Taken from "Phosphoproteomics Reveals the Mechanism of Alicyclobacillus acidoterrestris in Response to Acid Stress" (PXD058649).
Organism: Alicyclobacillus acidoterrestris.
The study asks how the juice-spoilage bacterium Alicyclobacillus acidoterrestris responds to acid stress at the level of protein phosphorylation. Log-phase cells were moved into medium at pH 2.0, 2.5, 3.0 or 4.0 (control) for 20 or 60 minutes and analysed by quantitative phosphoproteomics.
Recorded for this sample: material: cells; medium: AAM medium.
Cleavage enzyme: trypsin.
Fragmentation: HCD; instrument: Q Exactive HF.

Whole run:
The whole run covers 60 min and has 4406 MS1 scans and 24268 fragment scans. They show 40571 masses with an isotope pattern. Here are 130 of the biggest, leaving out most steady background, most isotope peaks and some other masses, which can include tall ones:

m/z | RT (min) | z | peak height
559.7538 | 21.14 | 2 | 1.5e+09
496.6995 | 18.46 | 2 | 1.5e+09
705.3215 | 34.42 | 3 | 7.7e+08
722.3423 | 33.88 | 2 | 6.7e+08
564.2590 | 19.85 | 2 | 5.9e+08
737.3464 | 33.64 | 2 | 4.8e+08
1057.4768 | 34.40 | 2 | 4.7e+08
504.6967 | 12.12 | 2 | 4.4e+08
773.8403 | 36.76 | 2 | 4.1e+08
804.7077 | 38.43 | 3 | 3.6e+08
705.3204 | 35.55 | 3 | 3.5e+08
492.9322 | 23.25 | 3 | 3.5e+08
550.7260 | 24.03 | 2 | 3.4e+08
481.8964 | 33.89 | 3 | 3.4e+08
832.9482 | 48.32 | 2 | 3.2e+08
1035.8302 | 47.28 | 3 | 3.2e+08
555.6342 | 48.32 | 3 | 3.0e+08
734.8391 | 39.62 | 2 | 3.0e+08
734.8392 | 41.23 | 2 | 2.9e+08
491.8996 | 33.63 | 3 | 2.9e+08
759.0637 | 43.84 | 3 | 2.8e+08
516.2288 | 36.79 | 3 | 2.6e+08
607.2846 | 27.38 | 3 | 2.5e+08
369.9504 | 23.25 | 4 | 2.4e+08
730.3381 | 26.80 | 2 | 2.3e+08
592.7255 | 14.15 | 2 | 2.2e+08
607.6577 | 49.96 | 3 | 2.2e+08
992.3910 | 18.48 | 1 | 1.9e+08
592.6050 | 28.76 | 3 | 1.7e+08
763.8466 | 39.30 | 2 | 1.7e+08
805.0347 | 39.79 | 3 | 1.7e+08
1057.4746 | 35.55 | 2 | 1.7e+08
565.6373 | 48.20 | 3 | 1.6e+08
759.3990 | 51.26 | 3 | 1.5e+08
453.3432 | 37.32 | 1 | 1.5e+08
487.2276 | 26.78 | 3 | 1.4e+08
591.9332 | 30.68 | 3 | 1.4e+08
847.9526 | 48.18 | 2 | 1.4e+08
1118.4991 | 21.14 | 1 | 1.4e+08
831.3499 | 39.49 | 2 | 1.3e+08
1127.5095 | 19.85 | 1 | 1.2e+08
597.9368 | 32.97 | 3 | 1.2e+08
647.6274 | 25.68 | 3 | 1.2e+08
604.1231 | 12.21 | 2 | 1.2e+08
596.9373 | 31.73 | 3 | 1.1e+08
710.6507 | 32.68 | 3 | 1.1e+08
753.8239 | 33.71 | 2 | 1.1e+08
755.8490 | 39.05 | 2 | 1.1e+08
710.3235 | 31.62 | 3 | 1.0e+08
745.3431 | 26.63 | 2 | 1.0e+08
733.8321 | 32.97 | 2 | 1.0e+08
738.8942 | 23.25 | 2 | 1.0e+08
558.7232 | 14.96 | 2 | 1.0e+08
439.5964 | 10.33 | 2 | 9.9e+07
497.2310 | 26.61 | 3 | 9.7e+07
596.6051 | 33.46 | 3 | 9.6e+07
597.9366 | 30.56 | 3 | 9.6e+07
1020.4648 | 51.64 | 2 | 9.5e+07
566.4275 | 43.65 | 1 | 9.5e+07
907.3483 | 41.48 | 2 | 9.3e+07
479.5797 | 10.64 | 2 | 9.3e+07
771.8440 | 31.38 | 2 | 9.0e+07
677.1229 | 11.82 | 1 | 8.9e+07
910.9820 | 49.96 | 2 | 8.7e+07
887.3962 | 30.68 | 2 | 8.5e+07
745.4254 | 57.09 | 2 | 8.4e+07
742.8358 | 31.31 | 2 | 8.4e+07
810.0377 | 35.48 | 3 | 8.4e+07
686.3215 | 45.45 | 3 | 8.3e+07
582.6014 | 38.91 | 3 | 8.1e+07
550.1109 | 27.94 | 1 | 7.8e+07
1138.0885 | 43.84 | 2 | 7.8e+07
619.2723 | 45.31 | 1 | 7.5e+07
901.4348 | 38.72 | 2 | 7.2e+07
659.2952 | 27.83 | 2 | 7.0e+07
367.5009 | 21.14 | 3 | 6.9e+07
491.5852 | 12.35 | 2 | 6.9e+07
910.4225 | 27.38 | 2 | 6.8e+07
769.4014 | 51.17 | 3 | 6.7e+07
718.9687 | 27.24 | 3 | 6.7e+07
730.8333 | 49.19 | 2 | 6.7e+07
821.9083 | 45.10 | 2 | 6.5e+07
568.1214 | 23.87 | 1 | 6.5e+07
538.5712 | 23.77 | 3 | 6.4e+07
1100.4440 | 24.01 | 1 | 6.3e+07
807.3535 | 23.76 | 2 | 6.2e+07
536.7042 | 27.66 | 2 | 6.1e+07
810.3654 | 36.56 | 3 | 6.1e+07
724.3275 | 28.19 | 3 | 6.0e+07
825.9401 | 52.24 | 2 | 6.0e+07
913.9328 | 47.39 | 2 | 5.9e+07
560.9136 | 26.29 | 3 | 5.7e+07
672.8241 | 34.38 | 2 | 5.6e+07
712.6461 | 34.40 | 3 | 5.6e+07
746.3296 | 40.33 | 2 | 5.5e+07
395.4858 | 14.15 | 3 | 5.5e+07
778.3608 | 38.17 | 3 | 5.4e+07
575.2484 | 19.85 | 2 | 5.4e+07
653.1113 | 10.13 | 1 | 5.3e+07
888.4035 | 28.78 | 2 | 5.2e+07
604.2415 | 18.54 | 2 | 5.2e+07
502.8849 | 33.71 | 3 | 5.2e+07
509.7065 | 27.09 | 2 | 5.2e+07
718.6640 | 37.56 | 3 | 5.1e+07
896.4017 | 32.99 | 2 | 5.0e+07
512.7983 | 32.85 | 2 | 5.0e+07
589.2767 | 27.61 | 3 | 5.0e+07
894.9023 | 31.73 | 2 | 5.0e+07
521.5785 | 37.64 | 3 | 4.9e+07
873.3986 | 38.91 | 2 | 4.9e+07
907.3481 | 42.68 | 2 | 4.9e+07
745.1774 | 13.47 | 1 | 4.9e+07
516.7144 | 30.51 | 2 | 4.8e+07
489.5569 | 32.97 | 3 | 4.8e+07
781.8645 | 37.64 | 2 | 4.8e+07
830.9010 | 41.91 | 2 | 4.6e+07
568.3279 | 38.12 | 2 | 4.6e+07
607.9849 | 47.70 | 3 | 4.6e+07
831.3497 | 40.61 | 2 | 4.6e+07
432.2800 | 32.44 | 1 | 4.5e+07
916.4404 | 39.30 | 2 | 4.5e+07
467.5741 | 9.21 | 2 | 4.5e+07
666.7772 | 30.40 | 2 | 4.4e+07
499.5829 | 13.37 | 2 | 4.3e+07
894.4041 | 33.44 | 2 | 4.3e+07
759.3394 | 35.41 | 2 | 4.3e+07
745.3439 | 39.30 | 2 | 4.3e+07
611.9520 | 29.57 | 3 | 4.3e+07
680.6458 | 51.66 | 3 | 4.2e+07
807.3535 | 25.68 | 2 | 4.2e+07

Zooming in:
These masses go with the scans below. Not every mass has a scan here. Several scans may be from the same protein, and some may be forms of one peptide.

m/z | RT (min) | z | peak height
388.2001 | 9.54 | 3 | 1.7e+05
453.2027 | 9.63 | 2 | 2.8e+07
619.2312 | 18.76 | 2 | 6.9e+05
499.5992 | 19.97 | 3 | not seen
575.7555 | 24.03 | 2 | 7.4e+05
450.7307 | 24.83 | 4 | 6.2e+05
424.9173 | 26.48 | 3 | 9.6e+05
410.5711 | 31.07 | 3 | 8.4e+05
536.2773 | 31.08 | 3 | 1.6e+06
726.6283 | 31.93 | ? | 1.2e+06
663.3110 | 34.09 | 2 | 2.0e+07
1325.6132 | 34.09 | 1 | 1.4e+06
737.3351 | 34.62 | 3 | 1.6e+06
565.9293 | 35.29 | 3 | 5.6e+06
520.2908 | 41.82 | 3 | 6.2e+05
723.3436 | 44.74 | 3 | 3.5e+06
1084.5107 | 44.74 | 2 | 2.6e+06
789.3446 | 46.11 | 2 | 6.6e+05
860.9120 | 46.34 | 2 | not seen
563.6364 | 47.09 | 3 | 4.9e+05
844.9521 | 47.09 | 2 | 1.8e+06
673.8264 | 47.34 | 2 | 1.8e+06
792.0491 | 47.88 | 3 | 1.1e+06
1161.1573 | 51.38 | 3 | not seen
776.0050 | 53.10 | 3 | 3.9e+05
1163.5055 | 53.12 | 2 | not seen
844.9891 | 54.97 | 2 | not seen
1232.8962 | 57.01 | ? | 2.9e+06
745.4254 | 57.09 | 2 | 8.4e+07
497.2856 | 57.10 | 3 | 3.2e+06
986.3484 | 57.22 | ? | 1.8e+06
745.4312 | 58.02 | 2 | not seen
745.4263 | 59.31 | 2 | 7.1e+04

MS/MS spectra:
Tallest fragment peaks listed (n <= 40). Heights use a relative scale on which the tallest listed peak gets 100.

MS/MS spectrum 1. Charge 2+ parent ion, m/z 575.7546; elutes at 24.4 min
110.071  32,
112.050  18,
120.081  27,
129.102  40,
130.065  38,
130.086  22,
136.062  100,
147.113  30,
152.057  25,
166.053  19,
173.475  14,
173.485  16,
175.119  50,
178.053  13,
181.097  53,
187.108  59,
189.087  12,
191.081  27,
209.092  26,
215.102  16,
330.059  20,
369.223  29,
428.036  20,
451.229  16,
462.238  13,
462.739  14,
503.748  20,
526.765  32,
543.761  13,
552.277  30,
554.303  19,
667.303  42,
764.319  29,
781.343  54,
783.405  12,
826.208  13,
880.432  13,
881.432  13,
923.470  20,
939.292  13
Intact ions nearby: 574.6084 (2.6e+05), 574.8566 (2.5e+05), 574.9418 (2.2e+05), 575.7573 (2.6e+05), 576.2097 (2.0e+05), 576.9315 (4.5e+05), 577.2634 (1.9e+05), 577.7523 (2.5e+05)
Ion assignments:
m/z 175.119: y1+
m/z 369.223: y3+
m/z 526.765: precursor-H3PO4++
m/z 554.303: y5+
m/z 783.405: y7+
Top hit: T(+79.97)WTQGQPPR
Est. probability: 50%
Close rivals: none of these, probability 50%

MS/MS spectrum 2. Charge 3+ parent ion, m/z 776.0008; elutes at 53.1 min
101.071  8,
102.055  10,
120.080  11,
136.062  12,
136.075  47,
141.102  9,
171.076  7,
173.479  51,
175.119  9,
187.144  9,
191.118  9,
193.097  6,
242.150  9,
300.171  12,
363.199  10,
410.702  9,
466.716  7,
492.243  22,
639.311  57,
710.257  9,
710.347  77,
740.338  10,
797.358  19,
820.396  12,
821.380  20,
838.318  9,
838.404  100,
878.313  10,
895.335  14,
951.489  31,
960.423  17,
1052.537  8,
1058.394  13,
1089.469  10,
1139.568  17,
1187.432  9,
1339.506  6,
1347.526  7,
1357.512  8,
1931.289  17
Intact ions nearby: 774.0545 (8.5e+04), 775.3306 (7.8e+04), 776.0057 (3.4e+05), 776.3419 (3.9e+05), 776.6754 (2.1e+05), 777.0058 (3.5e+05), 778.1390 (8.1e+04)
Ion assignments:
m/z 101.071: imm(Q)
m/z 102.055: imm(E)
m/z 120.080: imm(F)
m/z 136.075: imm(Y)
m/z 175.119: y1+
m/z 242.150: int LQ
m/z 300.171: b2+
m/z 363.199: y3+
m/z 410.702: y7-H2O++
m/z 492.243: y4+
m/z 639.311: y5+
m/z 710.257: b5+
m/z 710.347: y6+
m/z 740.338: b6-H3PO4+
m/z 797.358: b7-H3PO4+
m/z 820.396: y7-H2O+
m/z 821.380: y7-NH3+
m/z 838.318: b6+
m/z 838.404: y7+
m/z 878.313: b7-NH3+
m/z 895.335: b7+
m/z 951.489: y8+
m/z 960.423: b8-H3PO4+
m/z 1052.537: y9+
m/z 1058.394: b8+
m/z 1089.469: b9-H3PO4+
m/z 1139.568: y10+
m/z 1187.432: b9+
m/z 1357.512: b11-H2O+
Top hit: LWNT(+79.97)DQGYESTLQAFETSR
Est. probability: 90%

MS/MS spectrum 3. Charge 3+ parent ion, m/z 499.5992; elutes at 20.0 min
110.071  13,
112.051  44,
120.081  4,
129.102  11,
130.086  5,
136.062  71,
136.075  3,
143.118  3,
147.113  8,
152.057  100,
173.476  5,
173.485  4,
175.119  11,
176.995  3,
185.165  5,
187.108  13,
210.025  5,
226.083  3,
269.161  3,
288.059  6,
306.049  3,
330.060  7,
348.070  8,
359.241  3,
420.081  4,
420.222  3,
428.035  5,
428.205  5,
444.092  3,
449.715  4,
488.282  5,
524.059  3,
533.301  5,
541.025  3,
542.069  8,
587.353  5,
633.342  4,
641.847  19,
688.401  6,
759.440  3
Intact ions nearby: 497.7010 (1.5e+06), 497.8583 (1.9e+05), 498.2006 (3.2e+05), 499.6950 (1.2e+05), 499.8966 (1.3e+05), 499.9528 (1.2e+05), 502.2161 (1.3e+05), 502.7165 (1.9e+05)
Ion assignments:
m/z 110.071: imm(H)
m/z 175.119: y1+
m/z 187.108: a2+
m/z 359.241: y3+
m/z 488.282: y4+
m/z 587.353: y5+
m/z 633.342: y11-NH3++
m/z 641.847: y11++
m/z 688.401: y6+
m/z 759.440: y7+
Top hit: DVTERHATVEAIR
Est. probability: 99%

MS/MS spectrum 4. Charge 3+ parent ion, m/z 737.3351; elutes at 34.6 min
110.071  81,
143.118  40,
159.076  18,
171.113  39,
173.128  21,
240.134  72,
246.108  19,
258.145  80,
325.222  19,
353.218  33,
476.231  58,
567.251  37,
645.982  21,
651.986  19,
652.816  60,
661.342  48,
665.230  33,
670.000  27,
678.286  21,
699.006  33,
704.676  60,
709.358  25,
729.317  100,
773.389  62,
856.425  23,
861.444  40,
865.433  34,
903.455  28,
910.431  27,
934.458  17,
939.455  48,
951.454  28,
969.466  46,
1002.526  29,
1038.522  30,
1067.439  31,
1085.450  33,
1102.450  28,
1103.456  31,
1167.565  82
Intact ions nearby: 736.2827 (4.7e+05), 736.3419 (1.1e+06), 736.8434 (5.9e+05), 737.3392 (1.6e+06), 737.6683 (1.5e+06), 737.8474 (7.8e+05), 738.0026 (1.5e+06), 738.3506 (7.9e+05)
Ion assignments:
m/z 110.071: imm(H)
m/z 159.076: y2-H2O+
m/z 246.108: y3-H3PO4+
m/z 567.251: y6-H3PO4+
m/z 652.816: b11++
m/z 665.230: y6+
m/z 704.676: precursor-H3PO4+++
m/z 709.358: b12++
m/z 729.317: b6+
m/z 773.389: b13++
m/z 856.425: b15-H2O++
m/z 865.433: b15++
m/z 939.455: b8+
m/z 1038.522: b9+
m/z 1167.565: b10+
Top hit: ENDRVDPLVEHLQPSHS(+79.97)AS
Est. probability: 75%
Close rivals: ENDRVDPLVEHLQPS(+79.97)HSAS, probability 15%; ENDRVDPLVEHLQPSHSAS(+79.97), probability 5%
Too few site-determining ions to place the modification firmly.

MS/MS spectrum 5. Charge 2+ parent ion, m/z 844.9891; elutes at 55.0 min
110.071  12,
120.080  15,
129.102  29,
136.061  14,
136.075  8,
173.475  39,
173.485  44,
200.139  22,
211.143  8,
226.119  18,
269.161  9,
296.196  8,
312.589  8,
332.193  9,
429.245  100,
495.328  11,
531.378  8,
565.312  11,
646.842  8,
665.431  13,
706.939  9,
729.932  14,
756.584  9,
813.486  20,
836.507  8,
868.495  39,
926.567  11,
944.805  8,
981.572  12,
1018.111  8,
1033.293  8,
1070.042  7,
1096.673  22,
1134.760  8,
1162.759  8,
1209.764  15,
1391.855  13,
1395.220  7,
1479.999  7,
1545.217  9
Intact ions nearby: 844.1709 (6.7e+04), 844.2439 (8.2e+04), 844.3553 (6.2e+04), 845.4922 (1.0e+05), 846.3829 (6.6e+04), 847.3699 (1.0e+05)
Ion assignments:
m/z 129.102: y1-H2O+
m/z 200.139: b2+
m/z 211.143: int IP
m/z 226.119: int PQ
m/z 269.161: b3-H3PO4+
m/z 332.193: y3+
m/z 429.245: y4+
m/z 495.328: b5-H3PO4+
m/z 665.431: b7-H3PO4+
m/z 813.486: y8+
m/z 926.567: y9+
m/z 1096.673: y11+
m/z 1162.759: b12-H3PO4+
m/z 1209.764: y12+
m/z 1391.855: y14-H3PO4+
Top hit: AKS(+79.97)ILGLLTLGIPQGK
Est. probability: 99%

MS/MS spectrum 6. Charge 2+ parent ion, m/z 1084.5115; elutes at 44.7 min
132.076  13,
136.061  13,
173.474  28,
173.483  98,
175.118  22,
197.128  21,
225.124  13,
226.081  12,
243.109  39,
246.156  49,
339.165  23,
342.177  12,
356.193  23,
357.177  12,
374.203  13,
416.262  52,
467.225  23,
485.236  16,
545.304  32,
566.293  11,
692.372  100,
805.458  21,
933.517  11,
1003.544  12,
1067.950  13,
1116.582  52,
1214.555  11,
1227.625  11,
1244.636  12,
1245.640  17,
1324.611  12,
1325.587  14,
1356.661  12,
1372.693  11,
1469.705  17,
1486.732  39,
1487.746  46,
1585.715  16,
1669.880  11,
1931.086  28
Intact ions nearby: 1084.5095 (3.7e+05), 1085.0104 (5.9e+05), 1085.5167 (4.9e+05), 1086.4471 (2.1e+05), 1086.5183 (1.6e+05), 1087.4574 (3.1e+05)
Ion assignments:
m/z 175.118: y1+
m/z 225.124: b2-H2O+
m/z 243.109: int NQ
m/z 246.156: y2+
m/z 339.165: b3-H2O+
m/z 342.177: int NQV
m/z 356.193: int LNQ
m/z 357.177: b3+
m/z 416.262: y4+
m/z 467.225: b4-H2O+
m/z 485.236: b4+
m/z 545.304: y5+
m/z 566.293: b5-H2O+
m/z 692.372: y6+
m/z 805.458: y7+
m/z 933.517: y8+
m/z 1116.582: y10-H3PO4+
m/z 1214.555: y10+
m/z 1244.636: y11-H3PO4+
m/z 1245.640: y11-H3PO4+ iso1
m/z 1324.611: y11-H2O+
m/z 1325.587: y11-NH3+
m/z 1372.693: y12-H3PO4+
m/z 1486.732: y13-H3PO4+
m/z 1487.746: y13-H3PO4+ iso1
Top hit: ELNQVNQQNS(+79.97)QIFEGIAR
Est. probability: 99%

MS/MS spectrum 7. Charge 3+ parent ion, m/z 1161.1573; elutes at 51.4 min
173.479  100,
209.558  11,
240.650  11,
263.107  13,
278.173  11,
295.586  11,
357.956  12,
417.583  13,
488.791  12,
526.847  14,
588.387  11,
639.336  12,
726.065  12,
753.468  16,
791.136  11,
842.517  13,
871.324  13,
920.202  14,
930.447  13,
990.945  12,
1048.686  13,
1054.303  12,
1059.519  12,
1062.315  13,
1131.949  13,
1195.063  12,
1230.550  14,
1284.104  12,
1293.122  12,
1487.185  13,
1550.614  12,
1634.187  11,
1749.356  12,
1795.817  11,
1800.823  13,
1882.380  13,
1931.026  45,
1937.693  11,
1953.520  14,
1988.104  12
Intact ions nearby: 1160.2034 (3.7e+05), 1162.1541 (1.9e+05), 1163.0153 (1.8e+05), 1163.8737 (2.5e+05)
Ion assignments: no assignments
Top hit: unidentified

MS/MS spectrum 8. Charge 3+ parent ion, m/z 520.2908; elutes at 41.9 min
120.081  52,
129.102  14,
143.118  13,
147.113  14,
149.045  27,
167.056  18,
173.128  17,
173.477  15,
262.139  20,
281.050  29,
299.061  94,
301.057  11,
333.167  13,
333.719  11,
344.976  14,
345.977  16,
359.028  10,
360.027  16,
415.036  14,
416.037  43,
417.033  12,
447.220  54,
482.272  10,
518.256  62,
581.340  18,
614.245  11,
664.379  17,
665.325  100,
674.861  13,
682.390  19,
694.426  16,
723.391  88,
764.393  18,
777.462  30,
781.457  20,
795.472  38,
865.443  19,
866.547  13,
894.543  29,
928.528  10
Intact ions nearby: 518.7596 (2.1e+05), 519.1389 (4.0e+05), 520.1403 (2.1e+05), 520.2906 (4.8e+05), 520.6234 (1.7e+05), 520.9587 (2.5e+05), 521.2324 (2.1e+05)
Ion assignments:
m/z 120.081: imm(F)
m/z 129.102: y1-H2O+
m/z 147.113: y1+
m/z 262.139: y2+
m/z 333.167: y6++
m/z 447.220: y4+
m/z 482.272: b4+
m/z 518.256: y5+
m/z 581.340: int PDRLV
m/z 665.325: y6+
m/z 674.861: y12++
m/z 682.390: int PDRLVT
m/z 694.426: b6+
m/z 723.391: y13++
m/z 764.393: y7+
m/z 777.462: b7-H2O+
m/z 795.472: b7+
m/z 865.443: y8+
m/z 866.547: a8+
m/z 894.543: b8+
Top hit: LPDRLVTVFAGQDK
Est. probability: 99%

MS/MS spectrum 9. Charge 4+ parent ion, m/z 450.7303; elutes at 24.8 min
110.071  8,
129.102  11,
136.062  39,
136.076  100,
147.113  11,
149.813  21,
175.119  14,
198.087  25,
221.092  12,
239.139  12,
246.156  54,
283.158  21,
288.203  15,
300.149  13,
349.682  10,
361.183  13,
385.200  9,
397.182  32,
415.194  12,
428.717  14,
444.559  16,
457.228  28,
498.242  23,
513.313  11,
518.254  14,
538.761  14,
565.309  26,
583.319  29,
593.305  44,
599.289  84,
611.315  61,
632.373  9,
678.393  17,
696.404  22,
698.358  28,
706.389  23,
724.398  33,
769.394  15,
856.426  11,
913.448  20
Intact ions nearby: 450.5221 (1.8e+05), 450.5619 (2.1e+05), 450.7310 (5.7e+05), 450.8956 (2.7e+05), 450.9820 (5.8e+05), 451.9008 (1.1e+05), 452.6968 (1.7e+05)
Ion assignments:
m/z 110.071: imm(H)
m/z 136.076: imm(Y)
m/z 175.119: y1+
m/z 221.092: int YG
m/z 246.156: y2+
m/z 300.149: y5++
m/z 349.682: y6++
m/z 361.183: y3+
m/z 385.200: y7++
m/z 397.182: b3-H2O+
m/z 415.194: b3+
m/z 428.717: y8++
m/z 457.228: y9++
m/z 498.242: y4+
m/z 538.761: y10++
m/z 583.319: a5+
m/z 593.305: b5-H2O+
m/z 599.289: y5+
m/z 611.315: b5+
m/z 696.404: a6+
m/z 698.358: y6+
m/z 706.389: b6-H2O+
m/z 724.398: b6+
m/z 769.394: y7+
m/z 856.426: y8+
m/z 913.448: y9+
Top hit: EERPVIYGSAVTHDAR
Est. probability: 99%

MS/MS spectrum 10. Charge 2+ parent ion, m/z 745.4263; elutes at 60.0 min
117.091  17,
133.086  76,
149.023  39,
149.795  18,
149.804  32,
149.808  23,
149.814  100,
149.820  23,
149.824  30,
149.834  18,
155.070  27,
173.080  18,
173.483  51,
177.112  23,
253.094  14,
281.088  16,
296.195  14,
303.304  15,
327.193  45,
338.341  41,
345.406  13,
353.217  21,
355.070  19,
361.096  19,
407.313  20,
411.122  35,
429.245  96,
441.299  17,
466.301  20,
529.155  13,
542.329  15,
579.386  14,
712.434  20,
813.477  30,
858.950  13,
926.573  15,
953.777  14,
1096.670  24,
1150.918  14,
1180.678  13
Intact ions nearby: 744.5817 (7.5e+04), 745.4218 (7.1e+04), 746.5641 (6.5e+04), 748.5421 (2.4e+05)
Relative to scan 5, this peptide measures about 199.13 Da lighter. The peaks in common include that scan's y4+, y8+, y9+ and y11+.
Ion assignments:
m/z 253.094: a2+
m/z 281.088: b2+
m/z 296.195: b3-H3PO4+
m/z 353.217: b4-H3PO4+
m/z 429.245: y4+
m/z 466.301: b5-H3PO4+
m/z 542.329: y5+
m/z 579.386: b6-H3PO4+
m/z 712.434: y7+
m/z 813.477: y8+
m/z 926.573: y9+
m/z 1096.670: y11+
Top hit: S(+79.97)ILGLLTLGIPQGK
Est. probability: 99%

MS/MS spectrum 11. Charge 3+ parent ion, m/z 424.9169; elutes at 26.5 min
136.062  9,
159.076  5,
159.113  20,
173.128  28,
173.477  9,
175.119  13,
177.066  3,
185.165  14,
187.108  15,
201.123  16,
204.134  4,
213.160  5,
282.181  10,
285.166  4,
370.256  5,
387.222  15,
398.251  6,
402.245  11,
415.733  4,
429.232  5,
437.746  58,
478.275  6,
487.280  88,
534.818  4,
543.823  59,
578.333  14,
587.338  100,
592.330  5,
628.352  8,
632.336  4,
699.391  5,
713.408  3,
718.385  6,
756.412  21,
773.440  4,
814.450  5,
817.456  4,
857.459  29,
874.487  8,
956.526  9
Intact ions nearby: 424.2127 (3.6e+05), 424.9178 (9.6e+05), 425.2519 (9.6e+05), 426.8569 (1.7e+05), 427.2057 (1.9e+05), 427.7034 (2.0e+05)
Ion assignments:
m/z 159.076: int TG
m/z 159.113: a2+
m/z 173.128: int SI-CO
m/z 175.119: y1+
m/z 185.165: int IV-CO
m/z 187.108: b2+
m/z 201.123: int SI
m/z 213.160: int IV
m/z 282.181: b3-H2O+
m/z 387.222: y8++
m/z 402.245: y4+
m/z 429.232: y9-NH3++
m/z 437.746: y9++
m/z 478.275: y10-H2O++
m/z 487.280: y10++
m/z 534.818: y11-H2O++
m/z 543.823: y11++
m/z 578.333: y12-H2O++
m/z 587.338: y12++
m/z 628.352: y6-NH3+
m/z 699.391: y7-NH3+
m/z 756.412: y8-NH3+
m/z 773.440: y8+
m/z 857.459: y9-NH3+
m/z 874.487: y9+
m/z 956.526: y10-NH3+
Top hit: VSIVTGASRGIGR
Est. probability: 99%

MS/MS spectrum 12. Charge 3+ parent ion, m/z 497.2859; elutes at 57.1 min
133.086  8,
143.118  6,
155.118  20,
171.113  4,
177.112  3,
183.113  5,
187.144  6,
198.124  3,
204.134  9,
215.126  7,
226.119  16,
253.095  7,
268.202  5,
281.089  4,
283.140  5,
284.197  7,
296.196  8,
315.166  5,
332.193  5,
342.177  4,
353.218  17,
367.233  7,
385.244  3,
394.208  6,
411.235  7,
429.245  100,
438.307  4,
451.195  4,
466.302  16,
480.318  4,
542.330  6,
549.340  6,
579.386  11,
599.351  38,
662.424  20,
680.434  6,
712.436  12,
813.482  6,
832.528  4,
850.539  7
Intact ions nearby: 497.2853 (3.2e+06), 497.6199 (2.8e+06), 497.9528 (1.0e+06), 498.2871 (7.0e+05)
The same neutral mass as scan 10, at another charge, but 3 min earlier. The peaks in common include scan 10's b2+, y4+, y5+, y7+ and y8+.
Ion assignments:
m/z 143.118: int LG-CO
m/z 171.113: int LG
m/z 183.113: b2-H3PO4+
m/z 198.124: int PQ-CO
m/z 204.134: y2+
m/z 215.126: y4++
m/z 226.119: int PQ
m/z 253.095: a2+
m/z 281.089: b2+
m/z 283.140: int PQG
m/z 284.197: int ILG
m/z 296.196: b3-H3PO4+
m/z 315.166: y3-NH3+
m/z 332.193: y3+
m/z 353.218: b4-H3PO4+
m/z 385.244: int GLLT
m/z 411.235: y4-H2O+
m/z 429.245: y4+
m/z 451.195: b4+
m/z 466.302: b5-H3PO4+
m/z 542.330: y5+
m/z 579.386: b6-H3PO4+
m/z 599.351: y6+
m/z 680.434: b7-H3PO4+
m/z 712.436: y7+
m/z 813.482: y8+
m/z 850.539: b9-H3PO4+
Top hit: S(+79.97)ILGLLTLGIPQGK
Est. probability: 99%

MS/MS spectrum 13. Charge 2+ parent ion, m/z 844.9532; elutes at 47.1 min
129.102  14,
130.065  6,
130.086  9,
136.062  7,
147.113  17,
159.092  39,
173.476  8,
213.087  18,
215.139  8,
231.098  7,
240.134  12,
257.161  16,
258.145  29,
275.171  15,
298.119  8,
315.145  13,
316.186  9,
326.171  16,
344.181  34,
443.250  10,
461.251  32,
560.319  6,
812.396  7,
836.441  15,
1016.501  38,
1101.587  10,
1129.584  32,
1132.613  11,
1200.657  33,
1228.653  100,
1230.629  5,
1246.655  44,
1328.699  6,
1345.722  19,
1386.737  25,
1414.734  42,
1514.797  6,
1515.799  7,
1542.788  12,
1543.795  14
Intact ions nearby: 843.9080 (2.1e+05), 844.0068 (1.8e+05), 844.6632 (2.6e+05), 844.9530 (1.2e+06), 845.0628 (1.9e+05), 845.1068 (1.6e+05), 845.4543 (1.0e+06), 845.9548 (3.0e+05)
Ion assignments:
m/z 129.102: y1-H2O+
m/z 130.086: y1-NH3+
m/z 147.113: y1+
m/z 159.092: imm(W)
m/z 213.087: b2-H2O+
m/z 215.139: int TL
m/z 231.098: b2+
m/z 257.161: y2-H2O+
m/z 258.145: y2-NH3+
m/z 275.171: y2+
m/z 315.145: int WQ
m/z 316.186: a3+
m/z 326.171: b3-H2O+
m/z 344.181: b3+
m/z 443.250: b4+
m/z 461.251: y3+
m/z 560.319: y4+
m/z 836.441: precursor-NH3++
m/z 1016.501: b9+
m/z 1101.587: a10+
m/z 1129.584: b10+
m/z 1132.613: y9+
m/z 1200.657: a11+
m/z 1228.653: b11+
m/z 1246.655: y10+
m/z 1328.699: y11-NH3+
m/z 1345.722: y11+
m/z 1386.737: a12+
m/z 1414.734: b12+
m/z 1514.797: a13+
m/z 1515.799: a13+ iso1
m/z 1542.788: b13+
m/z 1543.795: b13+ iso1
Top hit: (+42.01)-STLVNSTRDIVWQK
Est. probability: 99%

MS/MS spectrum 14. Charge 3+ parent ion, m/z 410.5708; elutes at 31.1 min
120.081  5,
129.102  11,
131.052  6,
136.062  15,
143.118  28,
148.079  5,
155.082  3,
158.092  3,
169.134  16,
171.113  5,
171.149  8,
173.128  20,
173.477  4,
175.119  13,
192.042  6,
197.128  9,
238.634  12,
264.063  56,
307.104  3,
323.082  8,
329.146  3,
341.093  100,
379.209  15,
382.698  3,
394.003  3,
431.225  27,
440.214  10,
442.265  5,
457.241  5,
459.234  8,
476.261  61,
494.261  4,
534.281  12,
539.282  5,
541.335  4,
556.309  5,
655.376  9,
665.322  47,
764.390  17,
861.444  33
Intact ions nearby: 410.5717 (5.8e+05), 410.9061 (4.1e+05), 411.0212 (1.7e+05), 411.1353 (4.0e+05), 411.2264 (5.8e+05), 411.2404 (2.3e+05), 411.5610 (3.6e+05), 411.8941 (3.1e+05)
Ion assignments:
m/z 120.081: imm(F)
m/z 158.092: y1-NH3+
m/z 171.149: a2+
m/z 175.119: y1+
m/z 238.634: y4++
m/z 329.146: int DVN
m/z 379.209: y3+
m/z 442.265: b4+
m/z 457.241: int KDVN
m/z 459.234: y4-NH3+
m/z 476.261: y4+
m/z 541.335: b5+
m/z 655.376: b6+
Top hit: VVKDVNVPGFR
Est. probability: 99%

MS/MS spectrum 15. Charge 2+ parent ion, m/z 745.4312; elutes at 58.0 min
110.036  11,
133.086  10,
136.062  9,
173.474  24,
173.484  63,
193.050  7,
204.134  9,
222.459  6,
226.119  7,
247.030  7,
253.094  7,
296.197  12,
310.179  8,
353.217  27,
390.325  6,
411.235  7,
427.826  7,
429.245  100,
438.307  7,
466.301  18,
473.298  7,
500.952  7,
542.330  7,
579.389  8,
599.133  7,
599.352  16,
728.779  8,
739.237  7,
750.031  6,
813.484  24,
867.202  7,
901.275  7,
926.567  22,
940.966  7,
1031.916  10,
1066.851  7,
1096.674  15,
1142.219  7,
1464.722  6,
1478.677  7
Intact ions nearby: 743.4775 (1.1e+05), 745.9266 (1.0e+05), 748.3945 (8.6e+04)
Same precursor as scan 10, but 2 min earlier. Recurring here: that scan's y4+, y5+, y8+, y9+ and y11+.
Ion assignments:
m/z 204.134: y2+
m/z 226.119: int PQ
m/z 253.094: a2+
m/z 296.197: b3-H3PO4+
m/z 353.217: b4-H3PO4+
m/z 411.235: y4-H2O+
m/z 429.245: y4+
m/z 466.301: b5-H3PO4+
m/z 542.330: y5+
m/z 579.389: b6-H3PO4+
m/z 599.352: y6+
m/z 813.484: y8+
m/z 926.567: y9+
m/z 1096.674: y11+
Top hit: S(+79.97)ILGLLTLGIPQGK
Est. probability: 90%

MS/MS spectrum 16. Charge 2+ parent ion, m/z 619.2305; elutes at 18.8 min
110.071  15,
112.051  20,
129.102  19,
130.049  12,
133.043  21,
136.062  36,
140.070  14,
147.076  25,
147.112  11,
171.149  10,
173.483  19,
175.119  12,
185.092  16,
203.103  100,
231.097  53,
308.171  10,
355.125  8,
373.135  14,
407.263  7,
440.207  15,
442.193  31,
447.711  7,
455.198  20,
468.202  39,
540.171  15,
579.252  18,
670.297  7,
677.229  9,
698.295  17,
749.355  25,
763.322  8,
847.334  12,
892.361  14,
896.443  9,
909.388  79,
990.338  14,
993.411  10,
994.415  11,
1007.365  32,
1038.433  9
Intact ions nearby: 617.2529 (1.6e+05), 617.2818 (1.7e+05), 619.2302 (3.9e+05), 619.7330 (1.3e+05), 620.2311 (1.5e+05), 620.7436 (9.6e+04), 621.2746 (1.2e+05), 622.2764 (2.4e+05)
Ion assignments:
m/z 110.071: imm(H)
m/z 130.049: y1-NH3+
m/z 133.043: imm(C(cam))
m/z 147.076: y1+
m/z 203.103: a2+
m/z 231.097: b2+
m/z 308.171: int GLH
m/z 442.193: y4-H3PO4+
m/z 455.198: y8-H3PO4++
m/z 468.202: int C(+57.02)GLH
m/z 540.171: y4+
m/z 579.252: y5-H3PO4+
m/z 670.297: a6+
m/z 677.229: y5+
m/z 698.295: b6+
m/z 749.355: y7-H3PO4+
m/z 847.334: y7+
m/z 909.388: y8-H3PO4+
m/z 990.338: y8-NH3+
m/z 993.411: b9-H3PO4+
m/z 994.415: b9-H3PO4+ iso1
m/z 1007.365: y8+
m/z 1038.433: y9-H3PO4+
Top hit: TEC(+57.02)GLHPS(+79.97)EQ
Est. probability: 99%

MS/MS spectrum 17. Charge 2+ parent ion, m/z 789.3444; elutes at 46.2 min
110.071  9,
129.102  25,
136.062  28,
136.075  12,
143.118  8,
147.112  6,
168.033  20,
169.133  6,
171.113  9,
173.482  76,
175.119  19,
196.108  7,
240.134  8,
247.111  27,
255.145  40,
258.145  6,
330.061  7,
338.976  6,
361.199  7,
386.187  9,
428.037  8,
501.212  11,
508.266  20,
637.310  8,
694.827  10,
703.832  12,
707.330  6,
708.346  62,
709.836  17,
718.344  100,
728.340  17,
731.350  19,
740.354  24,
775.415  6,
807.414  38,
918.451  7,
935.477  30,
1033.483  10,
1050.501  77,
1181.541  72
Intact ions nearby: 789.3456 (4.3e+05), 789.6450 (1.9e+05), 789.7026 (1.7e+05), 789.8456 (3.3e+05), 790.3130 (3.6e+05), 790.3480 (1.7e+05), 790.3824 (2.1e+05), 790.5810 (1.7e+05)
Ion assignments:
m/z 143.118: int VA-CO
m/z 171.113: int VA
m/z 175.119: y1+
m/z 361.199: y2+
m/z 508.266: y3+
m/z 637.310: y4+
m/z 708.346: y5+
m/z 740.354: precursor-H3PO4++
m/z 807.414: y6+
m/z 918.451: y7-NH3+
m/z 935.477: y7+
m/z 1033.483: y8-NH3+
m/z 1050.501: y8+
m/z 1181.541: y9+
Top hit: TS(+79.97)KMDQVAEFWR
Est. probability: 50%
Close rivals: T(+79.97)SKMDQVAEFWR, probability 45%
Too few site-determining ions to place the modification firmly.

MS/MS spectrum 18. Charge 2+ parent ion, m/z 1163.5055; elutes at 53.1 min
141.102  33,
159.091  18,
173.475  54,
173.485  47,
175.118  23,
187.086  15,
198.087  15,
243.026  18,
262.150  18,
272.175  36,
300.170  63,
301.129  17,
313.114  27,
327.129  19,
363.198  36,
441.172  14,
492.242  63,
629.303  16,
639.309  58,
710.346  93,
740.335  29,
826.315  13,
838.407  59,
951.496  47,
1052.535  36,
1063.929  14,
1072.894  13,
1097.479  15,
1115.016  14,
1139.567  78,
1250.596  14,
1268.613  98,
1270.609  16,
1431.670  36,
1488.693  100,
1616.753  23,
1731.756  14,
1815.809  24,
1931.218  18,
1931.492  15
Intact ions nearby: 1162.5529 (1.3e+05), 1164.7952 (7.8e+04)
Same neutral mass as scan 2, at another charge and at about the same time. Shared peaks include scan 2's y3+, y4+, y5+, y6+, y7+, y8+, y9+ and y10+.
Ion assignments:
m/z 159.091: imm(W)
m/z 175.118: y1+
m/z 262.150: y2+
m/z 272.175: a2+
m/z 300.170: b2+
m/z 301.129: int WN
m/z 363.198: y3+
m/z 492.242: y4+
m/z 639.309: y5+
m/z 710.346: y6+
m/z 740.335: b6-H3PO4+
m/z 838.407: y7+
m/z 951.496: y8+
m/z 1052.535: y9+
m/z 1139.567: y10+
m/z 1250.596: y11-H2O+
m/z 1268.613: y11+
m/z 1431.670: y12+
m/z 1488.693: y13+
m/z 1616.753: y14+
Top hit: LWNT(+79.97)DQGYESTLQAFETSR
Est. probability: 99%

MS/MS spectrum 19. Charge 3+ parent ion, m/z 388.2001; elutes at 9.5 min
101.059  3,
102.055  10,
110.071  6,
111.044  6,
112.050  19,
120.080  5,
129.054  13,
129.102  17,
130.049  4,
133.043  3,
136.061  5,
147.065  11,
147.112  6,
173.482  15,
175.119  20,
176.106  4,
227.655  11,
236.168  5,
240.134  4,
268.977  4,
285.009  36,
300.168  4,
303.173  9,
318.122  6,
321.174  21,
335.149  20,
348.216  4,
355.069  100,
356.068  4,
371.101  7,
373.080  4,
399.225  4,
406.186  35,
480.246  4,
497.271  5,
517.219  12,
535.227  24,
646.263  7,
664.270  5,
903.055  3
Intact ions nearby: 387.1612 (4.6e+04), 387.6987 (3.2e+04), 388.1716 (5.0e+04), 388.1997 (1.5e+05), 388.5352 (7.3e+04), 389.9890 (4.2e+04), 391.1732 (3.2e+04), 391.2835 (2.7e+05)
Ion assignments:
m/z 102.055: imm(E)
m/z 129.102: b2++
m/z 133.043: imm(C(cam))
m/z 175.119: y1+
m/z 318.122: y2-NH3+
m/z 335.149: y2+
m/z 406.186: y3+
m/z 517.219: y4-H2O+
m/z 535.227: y4+
m/z 646.263: y5-H2O+
m/z 664.270: y5+
Top hit: KKELEEAC(+57.02)R
Est. probability: 98%

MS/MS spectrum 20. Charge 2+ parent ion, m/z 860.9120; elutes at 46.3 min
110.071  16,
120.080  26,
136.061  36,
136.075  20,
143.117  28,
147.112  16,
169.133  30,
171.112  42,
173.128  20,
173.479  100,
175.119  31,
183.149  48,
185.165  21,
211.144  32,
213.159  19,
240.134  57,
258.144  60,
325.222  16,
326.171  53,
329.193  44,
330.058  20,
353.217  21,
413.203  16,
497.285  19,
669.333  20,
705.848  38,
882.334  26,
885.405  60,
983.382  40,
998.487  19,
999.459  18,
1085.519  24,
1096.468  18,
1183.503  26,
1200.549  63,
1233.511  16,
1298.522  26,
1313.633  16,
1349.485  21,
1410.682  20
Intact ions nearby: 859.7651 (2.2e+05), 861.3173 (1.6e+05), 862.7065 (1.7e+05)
Ion assignments:
m/z 175.119: y1+
m/z 183.149: int LP-CO
m/z 185.165: a2+
m/z 211.144: int LP
m/z 213.159: b2+
m/z 326.171: int PLD
m/z 329.193: y3+
m/z 413.203: int PLDS
m/z 669.333: y6-H3PO4+
m/z 705.848: y13-H3PO4++
m/z 882.334: y7+
m/z 885.405: y8-H3PO4+
m/z 983.382: y8+
m/z 998.487: y9-H3PO4+
m/z 1085.519: y10-H3PO4+
m/z 1096.468: y9+
m/z 1183.503: y10+
m/z 1200.549: y11-H3PO4+
m/z 1298.522: y11+
m/z 1313.633: y12-H3PO4+
m/z 1410.682: y13-H3PO4+
Top hit: VLPLDSLTDEQT(+79.97)GPR
Est. probability: 99%

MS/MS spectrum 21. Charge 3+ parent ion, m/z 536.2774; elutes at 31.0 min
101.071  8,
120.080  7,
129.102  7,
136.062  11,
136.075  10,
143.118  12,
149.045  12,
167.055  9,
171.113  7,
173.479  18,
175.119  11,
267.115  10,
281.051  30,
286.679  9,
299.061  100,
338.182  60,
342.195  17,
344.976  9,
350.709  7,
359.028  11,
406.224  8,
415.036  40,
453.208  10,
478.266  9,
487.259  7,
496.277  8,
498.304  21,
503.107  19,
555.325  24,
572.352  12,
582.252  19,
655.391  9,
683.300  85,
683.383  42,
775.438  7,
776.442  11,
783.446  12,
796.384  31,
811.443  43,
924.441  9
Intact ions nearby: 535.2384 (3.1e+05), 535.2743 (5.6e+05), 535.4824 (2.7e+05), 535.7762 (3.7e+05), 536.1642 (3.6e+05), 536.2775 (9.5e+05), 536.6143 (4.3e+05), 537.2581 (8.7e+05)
Ion assignments:
m/z 101.071: imm(Q)
m/z 120.080: b2-NH3++
m/z 136.075: imm(Y)
m/z 143.118: int LG-CO
m/z 171.113: int LG
m/z 175.119: y1+
m/z 338.182: y2+
m/z 342.195: b6++
m/z 406.224: b7++
m/z 453.208: y3+
m/z 498.304: b4+
m/z 555.325: b5+
m/z 582.252: y4+
m/z 655.391: a6+
m/z 683.300: y5+
m/z 683.383: b6+
m/z 783.446: a7+
m/z 796.384: y6+
m/z 811.443: b7+
m/z 924.441: y7+
Top hit: VRELGQQLTEDYR
Est. probability: 99%

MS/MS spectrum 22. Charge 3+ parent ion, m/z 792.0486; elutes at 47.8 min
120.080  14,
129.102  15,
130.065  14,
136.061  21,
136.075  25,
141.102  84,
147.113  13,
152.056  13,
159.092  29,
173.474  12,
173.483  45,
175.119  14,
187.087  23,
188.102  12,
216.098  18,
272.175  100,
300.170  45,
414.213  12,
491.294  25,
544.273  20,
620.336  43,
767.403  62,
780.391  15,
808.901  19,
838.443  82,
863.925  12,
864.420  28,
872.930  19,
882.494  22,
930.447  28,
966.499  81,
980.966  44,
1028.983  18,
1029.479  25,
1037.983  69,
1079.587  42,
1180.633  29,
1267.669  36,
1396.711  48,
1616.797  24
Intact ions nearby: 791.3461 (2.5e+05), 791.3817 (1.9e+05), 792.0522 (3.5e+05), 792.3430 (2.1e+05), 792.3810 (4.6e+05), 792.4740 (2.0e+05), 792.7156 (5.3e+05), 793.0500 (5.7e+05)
Ion assignments:
m/z 120.080: imm(F)
m/z 129.102: y1-H2O+
m/z 136.075: imm(Y)
m/z 147.113: y1+
m/z 159.092: imm(W)
m/z 188.102: int NT-CO
m/z 216.098: int NT
m/z 272.175: a2+
m/z 300.170: b2+
m/z 414.213: b3+
m/z 491.294: y4+
m/z 620.336: y5+
m/z 767.403: y6+
m/z 780.391: y13++
m/z 808.901: y14++
m/z 838.443: y7+
m/z 863.925: y15-H2O++
m/z 864.420: y15-NH3++
m/z 872.930: y15++
m/z 930.447: y16++
m/z 966.499: y8+
m/z 980.966: y17++
m/z 1028.983: y18-H2O++
m/z 1029.479: y18-NH3++
m/z 1037.983: y18++
m/z 1079.587: y9+
m/z 1180.633: y10+
m/z 1267.669: y11+
m/z 1396.711: y12+
m/z 1616.797: y14+
Top hit: LWNTDQGYESTLQAFETSRK
Est. probability: 99%

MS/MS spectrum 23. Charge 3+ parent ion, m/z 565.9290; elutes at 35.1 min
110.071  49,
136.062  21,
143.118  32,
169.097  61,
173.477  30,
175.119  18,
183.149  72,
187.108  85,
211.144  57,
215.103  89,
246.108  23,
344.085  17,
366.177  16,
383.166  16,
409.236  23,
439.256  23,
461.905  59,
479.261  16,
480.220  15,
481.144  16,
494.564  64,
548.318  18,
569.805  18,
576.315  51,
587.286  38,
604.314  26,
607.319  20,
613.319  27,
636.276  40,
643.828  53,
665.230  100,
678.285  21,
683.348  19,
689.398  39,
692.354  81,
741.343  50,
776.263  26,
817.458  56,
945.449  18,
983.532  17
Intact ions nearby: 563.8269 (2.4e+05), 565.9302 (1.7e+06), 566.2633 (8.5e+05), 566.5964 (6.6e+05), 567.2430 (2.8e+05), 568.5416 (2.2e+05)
Ion assignments:
m/z 110.071: imm(H)
m/z 183.149: int PL-CO
m/z 187.108: a2+
m/z 211.144: int PL
m/z 215.103: b2+
m/z 246.108: y3-H3PO4+
m/z 344.085: y3+
m/z 366.177: int VEH
m/z 383.166: y4-H3PO4+
m/z 439.256: int PLVE
m/z 479.261: int LVEH
m/z 480.220: int PSHSA
m/z 481.144: y4+
m/z 494.564: y13+++
m/z 576.315: int PLVEH
m/z 587.286: y11-H3PO4++
m/z 636.276: y11++
m/z 643.828: y12-H3PO4++
m/z 665.230: y6+
m/z 689.398: int PLVEHL
m/z 692.354: y13-H3PO4++
m/z 741.343: y13++
m/z 776.263: y7-NH3+
m/z 945.449: y9-H3PO4+
Top hit: VDPLVEHLQPSHSAS(+79.97)
Est. probability: 80%
Close rivals: VDPLVEHLQPSHS(+79.97)AS, probability 15%
Too few site-determining ions to place the modification firmly.

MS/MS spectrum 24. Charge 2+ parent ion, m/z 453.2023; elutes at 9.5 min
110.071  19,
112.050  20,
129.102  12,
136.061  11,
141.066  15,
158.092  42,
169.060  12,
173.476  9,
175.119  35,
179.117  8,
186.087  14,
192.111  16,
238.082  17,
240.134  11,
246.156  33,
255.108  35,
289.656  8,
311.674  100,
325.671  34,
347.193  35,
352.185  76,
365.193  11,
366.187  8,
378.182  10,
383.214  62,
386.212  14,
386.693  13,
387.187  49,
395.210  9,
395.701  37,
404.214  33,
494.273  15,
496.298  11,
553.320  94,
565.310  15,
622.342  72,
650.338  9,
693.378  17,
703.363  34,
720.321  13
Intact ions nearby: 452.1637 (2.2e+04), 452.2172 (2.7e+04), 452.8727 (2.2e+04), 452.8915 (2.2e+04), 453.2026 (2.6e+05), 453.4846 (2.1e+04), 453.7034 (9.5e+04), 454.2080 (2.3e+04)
Ion assignments:
m/z 110.071: imm(H)
m/z 158.092: a2+
m/z 169.060: b2-NH3+
m/z 175.119: y1+
m/z 186.087: b2+
m/z 246.156: y2+
m/z 255.108: b3-H3PO4+
m/z 311.674: y6-H3PO4++
m/z 347.193: y7-H3PO4++
m/z 366.187: y3-NH3+
m/z 383.214: y3+
m/z 404.214: precursor-H3PO4++
m/z 496.298: y4+
m/z 553.320: y5+
m/z 622.342: y6-H3PO4+
m/z 693.378: y7-H3PO4+
m/z 720.321: y6+
Top hit: NAS(+79.97)GLHAR
Est. probability: 99%

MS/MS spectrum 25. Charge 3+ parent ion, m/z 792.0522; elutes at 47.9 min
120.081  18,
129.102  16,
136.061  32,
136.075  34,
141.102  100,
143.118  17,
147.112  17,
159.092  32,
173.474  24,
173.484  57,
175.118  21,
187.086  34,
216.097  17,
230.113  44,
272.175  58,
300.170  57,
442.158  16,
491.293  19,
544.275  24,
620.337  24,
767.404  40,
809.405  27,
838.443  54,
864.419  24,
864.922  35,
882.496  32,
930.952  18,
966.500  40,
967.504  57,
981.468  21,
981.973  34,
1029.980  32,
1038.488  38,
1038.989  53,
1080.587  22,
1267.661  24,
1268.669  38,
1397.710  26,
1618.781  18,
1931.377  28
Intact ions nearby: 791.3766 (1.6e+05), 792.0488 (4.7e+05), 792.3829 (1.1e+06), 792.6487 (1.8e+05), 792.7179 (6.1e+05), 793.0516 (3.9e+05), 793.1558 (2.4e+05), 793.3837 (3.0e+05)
Same precursor as scan 22 and at about the same time. Recurring here: scan 22's b2+, y1+, y4+, y5+, y6+, y7+, y8+ and y11+.
Ion assignments:
m/z 120.081: imm(F)
m/z 129.102: y1-H2O+
m/z 136.075: imm(Y)
m/z 147.112: y1+
m/z 159.092: imm(W)
m/z 272.175: a2+
m/z 300.170: b2+
m/z 491.293: y4+
m/z 620.337: y5+
m/z 767.404: y6+
m/z 838.443: y7+
m/z 864.419: y15-NH3++
m/z 864.922: y15-NH3++ iso1
m/z 966.500: y8+
m/z 1267.661: y11+
m/z 1268.669: y11+ iso1
Top hit: LWNTDQGYESTLQAFETSRK
Est. probability: 90%

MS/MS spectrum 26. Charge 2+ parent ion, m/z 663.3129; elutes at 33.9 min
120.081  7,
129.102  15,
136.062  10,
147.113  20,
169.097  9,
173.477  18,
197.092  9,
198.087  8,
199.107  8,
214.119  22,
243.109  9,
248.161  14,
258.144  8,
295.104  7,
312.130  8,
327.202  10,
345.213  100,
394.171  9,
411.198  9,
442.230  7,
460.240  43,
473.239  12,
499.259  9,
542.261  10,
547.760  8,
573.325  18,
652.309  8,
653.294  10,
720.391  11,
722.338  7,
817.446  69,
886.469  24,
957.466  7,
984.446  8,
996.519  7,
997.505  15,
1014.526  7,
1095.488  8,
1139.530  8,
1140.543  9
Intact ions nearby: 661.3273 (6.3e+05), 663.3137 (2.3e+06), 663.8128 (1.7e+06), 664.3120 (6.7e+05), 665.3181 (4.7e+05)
Ion assignments:
m/z 120.081: imm(F)
m/z 129.102: y1-H2O+
m/z 147.113: y1+
m/z 197.092: b2-NH3+
m/z 199.107: int PT
m/z 214.119: b2+
m/z 243.109: int NQ
m/z 248.161: y2+
m/z 327.202: y3-H2O+
m/z 345.213: y3+
m/z 411.198: b4-H3PO4+
m/z 442.230: y4-H2O+
m/z 460.240: y4+
m/z 473.239: int PFID
m/z 573.325: y5+
m/z 720.391: y6+
m/z 817.446: y7+
m/z 886.469: y8-H3PO4+
m/z 984.446: y8+
m/z 1014.526: y9-H3PO4+
Top hit: VNQS(+79.97)PFIDPTK
Est. probability: 99%

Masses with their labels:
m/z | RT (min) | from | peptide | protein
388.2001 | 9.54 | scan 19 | KKELEEAC(+57.02)R | bshB2
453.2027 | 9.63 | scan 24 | NAS(+79.97)GLHAR | Phosphocarrier protein HPr (T0DTB2)
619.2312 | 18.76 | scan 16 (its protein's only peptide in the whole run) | TEC(+57.02)GLHPS(+79.97)EQ | cysH (rests on one peptide)
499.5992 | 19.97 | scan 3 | DVTERHATVEAIR | histidine kinase (T0BUN2)
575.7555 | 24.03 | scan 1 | T(+79.97)WTQGQPPR (only a guess) | Uncharacterized protein (T0C0Z7), if the peptide is right
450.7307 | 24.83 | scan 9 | EERPVIYGSAVTHDAR | bshB2
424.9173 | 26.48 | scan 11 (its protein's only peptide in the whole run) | VSIVTGASRGIGR | fabG (rests on one peptide)
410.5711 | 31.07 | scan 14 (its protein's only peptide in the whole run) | VVKDVNVPGFR | tig (rests on one peptide)
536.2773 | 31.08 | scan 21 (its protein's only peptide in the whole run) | VRELGQQLTEDYR | hpt (rests on one peptide)
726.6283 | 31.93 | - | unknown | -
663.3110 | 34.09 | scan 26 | VNQS(+79.97)PFIDPTK | Uncharacterized protein (T0C0Z7)
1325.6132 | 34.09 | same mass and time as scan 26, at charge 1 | VNQS(+79.97)PFIDPTK | Uncharacterized protein (T0C0Z7)
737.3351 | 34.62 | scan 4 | ENDRVDPLVEHLQPSHS(+79.97)AS (site uncertain) | trhO
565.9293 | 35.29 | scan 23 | VDPLVEHLQPSHSAS(+79.97) (site uncertain) | trhO
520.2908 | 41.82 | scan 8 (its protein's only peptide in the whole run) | LPDRLVTVFAGQDK | BrxA/BrxB family bacilliredoxin (T0C9D5) (rests on one peptide)
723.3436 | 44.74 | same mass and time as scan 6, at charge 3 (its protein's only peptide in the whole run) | ELNQVNQQNS(+79.97)QIFEGIAR | HAMP domain-containing methyl-accepting chemotaxis protein (T0C0D7) (rests on one peptide)
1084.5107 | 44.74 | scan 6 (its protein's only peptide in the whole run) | ELNQVNQQNS(+79.97)QIFEGIAR | HAMP domain-containing methyl-accepting chemotaxis protein (T0C0D7) (rests on one peptide)
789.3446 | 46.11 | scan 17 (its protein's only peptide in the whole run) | TS(+79.97)KMDQVAEFWR (site uncertain) | VOC family protein (T0BYN9) (rests on one peptide)
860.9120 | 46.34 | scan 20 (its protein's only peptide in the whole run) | VLPLDSLTDEQT(+79.97)GPR | atpG (rests on one peptide)
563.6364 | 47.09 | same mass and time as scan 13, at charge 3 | (+42.01)-STLVNSTRDIVWQK | histidine kinase (T0BUN2)
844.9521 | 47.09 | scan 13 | (+42.01)-STLVNSTRDIVWQK | histidine kinase (T0BUN2)
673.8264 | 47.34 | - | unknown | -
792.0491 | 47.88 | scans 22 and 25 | LWNTDQGYESTLQAFETSRK | Aldo/keto reductase (T0DNC2)
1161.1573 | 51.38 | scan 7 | unknown | -
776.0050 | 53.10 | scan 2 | LWNT(+79.97)DQGYESTLQAFETSR | Aldo/keto reductase (T0DNC2)
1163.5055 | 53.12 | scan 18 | LWNT(+79.97)DQGYESTLQAFETSR | Aldo/keto reductase (T0DNC2)
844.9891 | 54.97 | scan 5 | AKS(+79.97)ILGLLTLGIPQGK | Phosphocarrier protein HPr (T0DTB2)
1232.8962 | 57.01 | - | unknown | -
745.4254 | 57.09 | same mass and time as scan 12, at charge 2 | S(+79.97)ILGLLTLGIPQGK | Phosphocarrier protein HPr (T0DTB2)
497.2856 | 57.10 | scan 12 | S(+79.97)ILGLLTLGIPQGK | Phosphocarrier protein HPr (T0DTB2)
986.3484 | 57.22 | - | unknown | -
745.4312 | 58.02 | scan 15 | S(+79.97)ILGLLTLGIPQGK | Phosphocarrier protein HPr (T0DTB2)
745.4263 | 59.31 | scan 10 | S(+79.97)ILGLLTLGIPQGK | Phosphocarrier protein HPr (T0DTB2)

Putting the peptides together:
- Scans 2, 18, 22 and 25: 2 peptides of Aldo/keto reductase (K1I37_11660, T0DNC2). These scans cover residues 80-99 of its 276 residues.
- Scans 3 and 13: 2 peptides of histidine kinase (K1I37_03725, T0BUN2). These scans cover residues 2-15 and 247-259 of its 613 residues.
- Scans 4 and 23: 2 peptides of tRNA uridine(34) hydroxylase (trhO, T0C7W9). These scans cover residues 293-311 of its 311 residues.
- Scans 5, 10, 12, 15 and 24: 3 peptides of Phosphocarrier protein HPr (K1I37_20260, T0DTB2). These scans cover residues 9-16 and 43-58 of its 86 residues.
- Scans 9 and 19: 2 peptides of Bacillithiol biosynthesis deacetylase BshB2 (bshB2, T0BSV4). These scans cover residues 65-73 and 144-159 of its 226 residues.